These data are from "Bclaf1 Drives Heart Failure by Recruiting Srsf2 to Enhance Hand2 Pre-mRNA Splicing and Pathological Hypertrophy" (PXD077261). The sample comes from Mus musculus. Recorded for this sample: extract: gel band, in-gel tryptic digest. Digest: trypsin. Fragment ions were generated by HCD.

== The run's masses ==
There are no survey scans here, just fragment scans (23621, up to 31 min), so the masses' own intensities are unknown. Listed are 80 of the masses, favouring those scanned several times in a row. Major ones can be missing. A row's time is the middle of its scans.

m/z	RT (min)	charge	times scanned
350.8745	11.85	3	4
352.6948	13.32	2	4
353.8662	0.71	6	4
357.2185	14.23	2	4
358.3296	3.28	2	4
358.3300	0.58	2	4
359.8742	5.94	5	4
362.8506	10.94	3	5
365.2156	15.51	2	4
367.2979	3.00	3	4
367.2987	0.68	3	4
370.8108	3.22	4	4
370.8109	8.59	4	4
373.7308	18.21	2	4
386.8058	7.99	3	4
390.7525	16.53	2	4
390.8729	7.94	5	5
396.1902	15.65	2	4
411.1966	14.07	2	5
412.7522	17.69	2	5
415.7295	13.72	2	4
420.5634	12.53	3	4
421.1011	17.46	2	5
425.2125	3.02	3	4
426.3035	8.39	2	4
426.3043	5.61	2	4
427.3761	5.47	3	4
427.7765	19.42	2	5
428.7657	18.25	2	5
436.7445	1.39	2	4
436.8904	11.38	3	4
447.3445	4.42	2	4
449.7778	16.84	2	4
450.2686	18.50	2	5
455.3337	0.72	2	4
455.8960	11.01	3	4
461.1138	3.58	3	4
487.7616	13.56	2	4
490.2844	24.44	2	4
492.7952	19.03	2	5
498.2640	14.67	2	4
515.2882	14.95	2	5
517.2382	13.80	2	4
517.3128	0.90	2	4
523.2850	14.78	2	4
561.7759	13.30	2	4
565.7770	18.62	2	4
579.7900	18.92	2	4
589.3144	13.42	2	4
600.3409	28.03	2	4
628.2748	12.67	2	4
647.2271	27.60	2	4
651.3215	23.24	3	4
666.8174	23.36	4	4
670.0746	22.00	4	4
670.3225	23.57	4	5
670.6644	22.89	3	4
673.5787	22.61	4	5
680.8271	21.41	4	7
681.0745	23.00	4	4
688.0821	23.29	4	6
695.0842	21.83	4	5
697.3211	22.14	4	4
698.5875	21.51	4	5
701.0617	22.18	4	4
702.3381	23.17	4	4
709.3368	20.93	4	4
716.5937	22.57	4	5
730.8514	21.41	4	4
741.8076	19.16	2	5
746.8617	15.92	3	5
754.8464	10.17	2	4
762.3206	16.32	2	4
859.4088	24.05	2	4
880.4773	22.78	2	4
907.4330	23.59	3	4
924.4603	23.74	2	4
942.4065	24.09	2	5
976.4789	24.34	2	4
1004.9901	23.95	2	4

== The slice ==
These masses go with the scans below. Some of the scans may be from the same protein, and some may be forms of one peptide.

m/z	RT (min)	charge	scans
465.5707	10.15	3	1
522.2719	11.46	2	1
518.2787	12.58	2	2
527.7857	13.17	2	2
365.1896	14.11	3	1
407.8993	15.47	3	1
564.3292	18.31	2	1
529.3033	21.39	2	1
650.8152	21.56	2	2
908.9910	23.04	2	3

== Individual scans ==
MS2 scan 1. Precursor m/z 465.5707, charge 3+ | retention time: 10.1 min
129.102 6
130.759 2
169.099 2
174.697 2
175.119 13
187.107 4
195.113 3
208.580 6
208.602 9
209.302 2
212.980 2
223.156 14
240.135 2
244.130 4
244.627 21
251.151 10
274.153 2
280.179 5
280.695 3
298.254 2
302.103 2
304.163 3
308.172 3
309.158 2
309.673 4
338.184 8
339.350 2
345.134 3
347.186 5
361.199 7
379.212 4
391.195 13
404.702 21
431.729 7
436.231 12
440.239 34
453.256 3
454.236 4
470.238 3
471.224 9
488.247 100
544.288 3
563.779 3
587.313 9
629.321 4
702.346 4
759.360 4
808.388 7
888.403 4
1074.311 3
Fragment annotation:
175.119 → y1+ +R
304.163 → y2+ +E
391.195 → y3+ +S
488.247 → y4+ +P
244.627 → y4++
587.313 → y5+ +V
702.346 → y6+ +D
888.403 → y7+ +E[Carbamidomethyl]
629.321 → y10++ +IQK
251.151 → b2+ +HI
379.212 → b3+ +Q
347.186 → b5++ +KE[Carbamidomethyl]
808.388 → b6+ +D
404.702 → b6++
454.236 → b7++ +V
470.238 → y4-H2O+
471.224 → y4-NH3+
563.779 → y9-H2O++
361.199 → b3-H2O+
338.184 → b5-H2O++
223.156 → a2+
Peptide call: HIQKE[Carbamidomethyl]DVPSER
Probability: 50%
Alternatives: HIQKED[Carbamidomethyl]VPSER (20%)
The doubt is over which residue is modified.
From: Alpha-S1-casein (CSN1S1, P02662, Bos taurus), a common contaminant, if the peptide is right

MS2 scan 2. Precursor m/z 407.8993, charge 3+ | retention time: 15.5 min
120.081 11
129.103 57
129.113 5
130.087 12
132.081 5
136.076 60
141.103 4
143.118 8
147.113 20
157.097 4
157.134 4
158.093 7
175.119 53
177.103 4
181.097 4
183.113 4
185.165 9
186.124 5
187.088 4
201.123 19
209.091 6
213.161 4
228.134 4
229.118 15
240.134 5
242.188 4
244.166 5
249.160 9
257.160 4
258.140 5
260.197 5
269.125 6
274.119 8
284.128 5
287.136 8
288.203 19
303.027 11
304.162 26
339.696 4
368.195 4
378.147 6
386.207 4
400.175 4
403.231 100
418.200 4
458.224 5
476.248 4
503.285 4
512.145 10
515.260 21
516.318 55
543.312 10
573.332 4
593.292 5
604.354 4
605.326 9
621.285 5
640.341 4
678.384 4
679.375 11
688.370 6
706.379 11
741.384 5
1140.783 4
Fragment annotation:
175.119 → y1+ +R
304.162 → y2+ +E
403.231 → y3+ +V
516.318 → y4+ +I
679.375 → y5+ +Y
242.188 → b2+ +LK
543.312 → b5+ +ETA
706.379 → b6+ +Y
158.093 → y1-NH3+
287.136 → y2-NH3+
386.207 → y3-NH3+
688.370 → b6-H2O+
678.384 → a6+
185.165 → int. IV-CO
201.123 → int. VE-CO
213.161 → int. IV
229.118 → int. VE
129.113 → R immonium
136.076 → Y immonium
Peptide call: LKETAYIVER
Probability: 98%
From: Bcl-2-associated transcription factor 1 (Bclaf1, Q8K019)

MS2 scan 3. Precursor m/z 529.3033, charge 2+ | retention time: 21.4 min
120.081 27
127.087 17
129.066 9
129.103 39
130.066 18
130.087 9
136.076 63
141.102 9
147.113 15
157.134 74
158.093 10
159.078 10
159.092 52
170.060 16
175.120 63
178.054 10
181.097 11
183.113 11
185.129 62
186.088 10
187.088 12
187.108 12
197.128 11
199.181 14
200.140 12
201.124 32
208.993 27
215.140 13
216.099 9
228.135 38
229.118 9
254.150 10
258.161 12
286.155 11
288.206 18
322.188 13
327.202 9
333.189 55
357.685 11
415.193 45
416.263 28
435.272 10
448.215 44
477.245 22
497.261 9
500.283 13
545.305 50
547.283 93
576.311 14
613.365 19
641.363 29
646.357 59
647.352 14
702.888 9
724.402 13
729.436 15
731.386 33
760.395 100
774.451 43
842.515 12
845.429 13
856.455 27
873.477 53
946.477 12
Fragment annotation:
175.120 → y1+ +R
333.189 → y3+ +SA
448.215 → y4+ +D
547.283 → y5+ +V
646.357 → y6+ +V
760.395 → y7+ +N
873.477 → y8+ +L
185.129 → b2+ +AL
158.093 → y1-NH3+
856.455 → y8-NH3+
157.134 → a2+
327.202 → int. LNV
Peptide call: ALLNVVDSAR
Probability: 99%
From: 5'-3' exonuclease PLD3 (Pld3, O35405)

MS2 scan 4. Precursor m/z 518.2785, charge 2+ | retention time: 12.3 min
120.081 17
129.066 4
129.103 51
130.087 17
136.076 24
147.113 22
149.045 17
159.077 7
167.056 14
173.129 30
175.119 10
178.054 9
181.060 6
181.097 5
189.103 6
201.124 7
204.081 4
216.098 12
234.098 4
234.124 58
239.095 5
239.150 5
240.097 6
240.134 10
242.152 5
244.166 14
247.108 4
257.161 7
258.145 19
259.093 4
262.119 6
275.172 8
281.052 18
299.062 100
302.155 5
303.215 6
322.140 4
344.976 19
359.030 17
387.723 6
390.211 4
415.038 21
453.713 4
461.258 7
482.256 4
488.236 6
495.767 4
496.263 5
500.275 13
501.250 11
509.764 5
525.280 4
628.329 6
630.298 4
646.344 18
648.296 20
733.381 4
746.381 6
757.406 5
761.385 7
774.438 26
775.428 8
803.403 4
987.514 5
Fragment annotation:
147.113 → y1+ +K
275.172 → y2+ +Q
646.344 → y5+ +EEI
774.438 → y6+ +K
387.723 → y6++
461.258 → y7++ +F
262.119 → b2+ +[Carbamidomethyl]-GF
390.211 → b3+ +K
648.296 → b5+ +EE
761.385 → b6+ +I
129.103 → y1-H2O+
130.087 → y1-NH3+
257.161 → y2-H2O+
258.145 → y2-NH3+
500.275 → y4-NH3+
628.329 → y5-H2O+
757.406 → y6-NH3+
501.250 → b4-H2O+
234.124 → a2+
509.764 → precursor-NH3++
120.081 → F immonium
Peptide call: [Carbamidomethyl]-GFKEEIQK
Probability: 85%
From: Bcl-2-associated transcription factor 1 (Bclaf1, Q8K019)

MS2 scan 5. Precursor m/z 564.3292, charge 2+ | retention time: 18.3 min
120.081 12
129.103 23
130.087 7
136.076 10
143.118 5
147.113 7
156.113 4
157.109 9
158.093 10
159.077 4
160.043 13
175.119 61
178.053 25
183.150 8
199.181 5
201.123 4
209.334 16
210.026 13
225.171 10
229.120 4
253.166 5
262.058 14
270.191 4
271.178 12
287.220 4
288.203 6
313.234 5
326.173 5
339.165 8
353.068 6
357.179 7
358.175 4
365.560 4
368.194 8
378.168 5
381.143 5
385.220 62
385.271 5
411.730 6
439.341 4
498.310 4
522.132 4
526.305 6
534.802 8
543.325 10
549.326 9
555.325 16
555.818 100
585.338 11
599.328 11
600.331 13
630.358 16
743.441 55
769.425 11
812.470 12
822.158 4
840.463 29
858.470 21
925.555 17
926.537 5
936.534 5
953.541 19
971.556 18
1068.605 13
Fragment annotation:
175.119 → y1+ +R
288.203 → y2+ +L
543.325 → y5+ +PSA
630.358 → y6+ +S
743.441 → y7+ +I
858.470 → y8+ +D
971.556 → y9+ +I
270.191 → b2+ +RI
385.220 → b3+ +D
498.310 → b4+ +I
585.338 → b5+ +S
769.425 → b7+ +PS
840.463 → b8+ +A
953.541 → b9+ +L
157.109 → y1-H2O+
158.093 → y1-NH3+
271.178 → y2-NH3+
526.305 → y5-NH3+
253.166 → b2-NH3+
368.194 → b3-NH3+
411.730 → b8-H2O++
555.325 → precursor-H2O++
555.818 → precursor-NH3++
159.077 → int. SA
201.123 → int. IS
229.120 → int. ID
Peptide call: RIDISPSALR
Probability: 99%
From: Bcl-2-associated transcription factor 1 (Bclaf1, Q8K019)

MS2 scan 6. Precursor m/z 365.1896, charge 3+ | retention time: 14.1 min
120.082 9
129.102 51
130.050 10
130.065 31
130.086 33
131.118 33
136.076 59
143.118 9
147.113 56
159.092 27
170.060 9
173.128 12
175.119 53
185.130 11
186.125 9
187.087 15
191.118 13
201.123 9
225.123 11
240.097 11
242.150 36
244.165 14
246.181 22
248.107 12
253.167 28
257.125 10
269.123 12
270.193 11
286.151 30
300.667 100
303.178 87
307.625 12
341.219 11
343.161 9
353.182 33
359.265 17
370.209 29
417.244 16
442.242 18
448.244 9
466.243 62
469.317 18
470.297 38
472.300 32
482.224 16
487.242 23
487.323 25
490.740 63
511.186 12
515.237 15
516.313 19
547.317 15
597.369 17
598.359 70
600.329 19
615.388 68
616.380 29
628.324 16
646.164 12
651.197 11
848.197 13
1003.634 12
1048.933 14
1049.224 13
Fragment annotation:
175.119 → y1+ +R
303.178 → y2+ +Q
466.243 → y3+ +Y
490.740 → y6++ +RD[Carbamidomethyl]W
270.193 → b2+ +IR
442.242 → b3+ +D[Carbamidomethyl]
628.324 → b4+ +W
286.151 → y2-NH3+
482.224 → y6-NH3++
253.167 → b2-NH3+
600.329 → a4+
515.237 → int. RD[Carbamidomethyl]W
136.076 → Y immonium
159.092 → W immonium
Peptide call: IRD[Carbamidomethyl]WYQR
Probability: 90%
From: Keratin, type I cytoskeletal 14 (KRT14, P02533, Homo sapiens) (or a close relative), a common contaminant

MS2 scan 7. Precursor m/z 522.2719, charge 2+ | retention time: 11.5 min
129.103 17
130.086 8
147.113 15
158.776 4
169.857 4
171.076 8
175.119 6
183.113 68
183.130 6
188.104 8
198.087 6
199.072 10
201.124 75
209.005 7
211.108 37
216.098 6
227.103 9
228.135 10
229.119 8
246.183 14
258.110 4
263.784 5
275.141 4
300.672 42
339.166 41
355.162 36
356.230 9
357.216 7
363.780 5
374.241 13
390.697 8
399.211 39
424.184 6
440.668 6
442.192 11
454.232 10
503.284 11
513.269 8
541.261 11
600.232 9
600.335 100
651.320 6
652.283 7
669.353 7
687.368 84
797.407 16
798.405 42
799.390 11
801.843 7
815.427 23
Fragment annotation:
147.113 → y1+ +K
246.183 → y2+ +V
374.241 → y3+ +Q
503.284 → y4+ +E
600.335 → y5+ +P
300.672 → y5++
687.368 → y6+ +S
815.427 → y7+ +Q
229.119 → b2+ +EV
541.261 → b5+ +QSP
129.103 → y1-H2O+
130.086 → y1-NH3+
356.230 → y3-H2O+
357.216 → y3-NH3+
669.353 → y6-H2O+
798.405 → y7-NH3+
399.211 → y7-H2O++
211.108 → b2-H2O+
339.166 → b3-H2O+
201.124 → a2+
513.269 → precursor-H2O++
188.104 → int. QS-CO
198.087 → int. QS-H2O
216.098 → int. QS
227.103 → int. PE
228.135 → int. VQ
258.110 → int. EQ
355.162 → int. PEQ
442.192 → int. QSPE
454.232 → int. PEQV
Peptide call: EVQSPEQVK
Probability: 99%
From: Bcl-2-associated transcription factor 1 (Bclaf1, Q8K019)

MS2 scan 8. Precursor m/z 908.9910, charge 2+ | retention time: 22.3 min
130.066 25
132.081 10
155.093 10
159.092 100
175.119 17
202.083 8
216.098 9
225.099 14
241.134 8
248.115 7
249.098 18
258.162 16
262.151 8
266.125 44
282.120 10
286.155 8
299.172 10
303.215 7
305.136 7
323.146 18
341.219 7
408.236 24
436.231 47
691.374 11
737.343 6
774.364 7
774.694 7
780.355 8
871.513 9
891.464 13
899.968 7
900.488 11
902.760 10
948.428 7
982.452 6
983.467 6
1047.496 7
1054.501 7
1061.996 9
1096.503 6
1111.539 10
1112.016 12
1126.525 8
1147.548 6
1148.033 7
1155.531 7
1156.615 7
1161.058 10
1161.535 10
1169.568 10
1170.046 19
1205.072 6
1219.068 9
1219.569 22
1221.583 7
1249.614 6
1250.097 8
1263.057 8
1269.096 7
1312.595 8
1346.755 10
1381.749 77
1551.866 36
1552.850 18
Fragment annotation:
175.119 → y1+ +R
1381.749 → y11+
691.374 → y11++
1551.866 → y13+ +GL
266.125 → b2+ +HQ
323.146 → b3+ +G
436.231 → b4+ +L
248.115 → b2-H2O+
249.098 → b2-NH3+
305.136 → b3-H2O+
408.236 → a4+
299.172 → int. QGL
341.219 → int. NLL
Peptide call: HQGLPQE[Carbamidomethyl]VLNENLLR
Probability: 30%
Alternatives: HQGLPQEVLNE[Carbamidomethyl]NLLR (5%)
The doubt is over which residue is modified.
From: Alpha-S1-casein (CSN1S1, P02662, Bos taurus), a common contaminant, if the peptide is right

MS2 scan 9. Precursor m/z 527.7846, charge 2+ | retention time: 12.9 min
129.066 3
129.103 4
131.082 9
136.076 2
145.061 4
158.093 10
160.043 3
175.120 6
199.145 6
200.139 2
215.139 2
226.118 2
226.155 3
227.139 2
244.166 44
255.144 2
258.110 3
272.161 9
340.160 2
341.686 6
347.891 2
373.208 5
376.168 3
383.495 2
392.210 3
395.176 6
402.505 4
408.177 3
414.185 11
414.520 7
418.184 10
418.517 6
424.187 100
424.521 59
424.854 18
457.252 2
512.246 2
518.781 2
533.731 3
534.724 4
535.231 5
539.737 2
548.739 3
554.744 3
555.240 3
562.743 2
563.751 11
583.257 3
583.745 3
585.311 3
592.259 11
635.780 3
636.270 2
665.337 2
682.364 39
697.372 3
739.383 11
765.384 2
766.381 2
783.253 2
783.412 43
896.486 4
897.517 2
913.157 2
Fragment annotation:
175.120 → y1+ +R
457.252 → y4+ +NAP
585.311 → y5+ +Q
682.364 → y6+ +P
341.686 → y6++
392.210 → y7++ +T
272.161 → b2+ +[Carbamidomethyl]-TI
373.208 → b3+ +T
158.093 → y1-NH3+
255.144 → y2-NH3+
665.337 → y6-NH3+
765.384 → b7-H2O+
766.381 → b7-NH3+
131.082 → a1+
244.166 → a2+
518.781 → precursor-H2O++
340.160 → int. PQN
Peptide call: [Carbamidomethyl]-TITPQNAPR
Probability: 65%
From: Bcl-2-associated transcription factor 1 (Bclaf1, Q8K019), if the peptide is right

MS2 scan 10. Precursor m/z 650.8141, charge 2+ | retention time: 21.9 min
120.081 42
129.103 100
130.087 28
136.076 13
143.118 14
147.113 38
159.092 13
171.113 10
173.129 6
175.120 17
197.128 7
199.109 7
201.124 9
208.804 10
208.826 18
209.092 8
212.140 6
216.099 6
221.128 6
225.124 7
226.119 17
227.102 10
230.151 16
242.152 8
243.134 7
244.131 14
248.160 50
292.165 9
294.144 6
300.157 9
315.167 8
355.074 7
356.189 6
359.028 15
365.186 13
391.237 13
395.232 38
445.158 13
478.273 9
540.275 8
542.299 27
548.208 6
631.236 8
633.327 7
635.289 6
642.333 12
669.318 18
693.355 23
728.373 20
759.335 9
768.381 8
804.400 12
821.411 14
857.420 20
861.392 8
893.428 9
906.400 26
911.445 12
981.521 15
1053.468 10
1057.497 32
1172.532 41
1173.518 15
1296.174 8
Fragment annotation:
147.113 → y1+ +K
248.160 → y2+ +T
395.232 → y3+ +F
542.299 → y4+ +F
728.373 → y5+ +W
857.420 → y6+ +E
1057.497 → y8+ +AE
1172.532 → y9+ +D
244.131 → b2+ +KD
315.167 → b3+ +A
759.335 → b6+ +EEW
906.400 → b7+ +F
1053.468 → b8+ +F
129.103 → y1-H2O+
130.087 → y1-NH3+
230.151 → y2-H2O+
226.119 → b2-H2O+
227.102 → b2-NH3+
445.158 → int. DAEE
120.081 → F immonium
159.092 → W immonium
Peptide call: KDAEEWFFTK
Probability: 99%
From: Keratin, type I cytoskeletal 14 (KRT14, P02533, Homo sapiens) (or a close relative), a common contaminant

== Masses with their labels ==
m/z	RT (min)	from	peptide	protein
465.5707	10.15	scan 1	HIQKE[Carbamidomethyl]DVPSER (uncertain)	CSN1S1 of Bos taurus, a contaminant, if the peptide is right
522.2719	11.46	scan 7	EVQSPEQVK	Bclaf1
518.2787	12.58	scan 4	[Carbamidomethyl]-GFKEEIQK	Bclaf1
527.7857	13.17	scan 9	[Carbamidomethyl]-TITPQNAPR (uncertain)	Bclaf1, if the peptide is right
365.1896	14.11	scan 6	IRD[Carbamidomethyl]WYQR	KRT14 of Homo sapiens (or a close relative), a contaminant
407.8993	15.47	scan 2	LKETAYIVER	Bclaf1
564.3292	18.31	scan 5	RIDISPSALR	Bclaf1
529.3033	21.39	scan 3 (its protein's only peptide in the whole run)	ALLNVVDSAR	Pld3 (rests on one peptide)
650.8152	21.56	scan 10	KDAEEWFFTK	KRT14 of Homo sapiens (or a close relative), a contaminant
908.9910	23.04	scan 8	HQGLPQE[Carbamidomethyl]VLNENLLR (only a guess)	CSN1S1 of Bos taurus, a contaminant, if the peptide is right

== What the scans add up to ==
- Scans 2, 4, 5 and 7: 4 peptides of Bcl-2-associated transcription factor 1 (Bclaf1, Q8K019). These scans cover residues 459-468, 491-499, 652-661 and 672-679 of its 919 residues. Scan 9 may belong here too.
- Scans 6 and 10: 2 peptides of Keratin, type I cytoskeletal 14 (KRT14, P02533, Homo sapiens), a common contaminant. These scans cover residues 147-153 and 300-309 of its 472 residues. 1 of the peptides could also come from a close relative.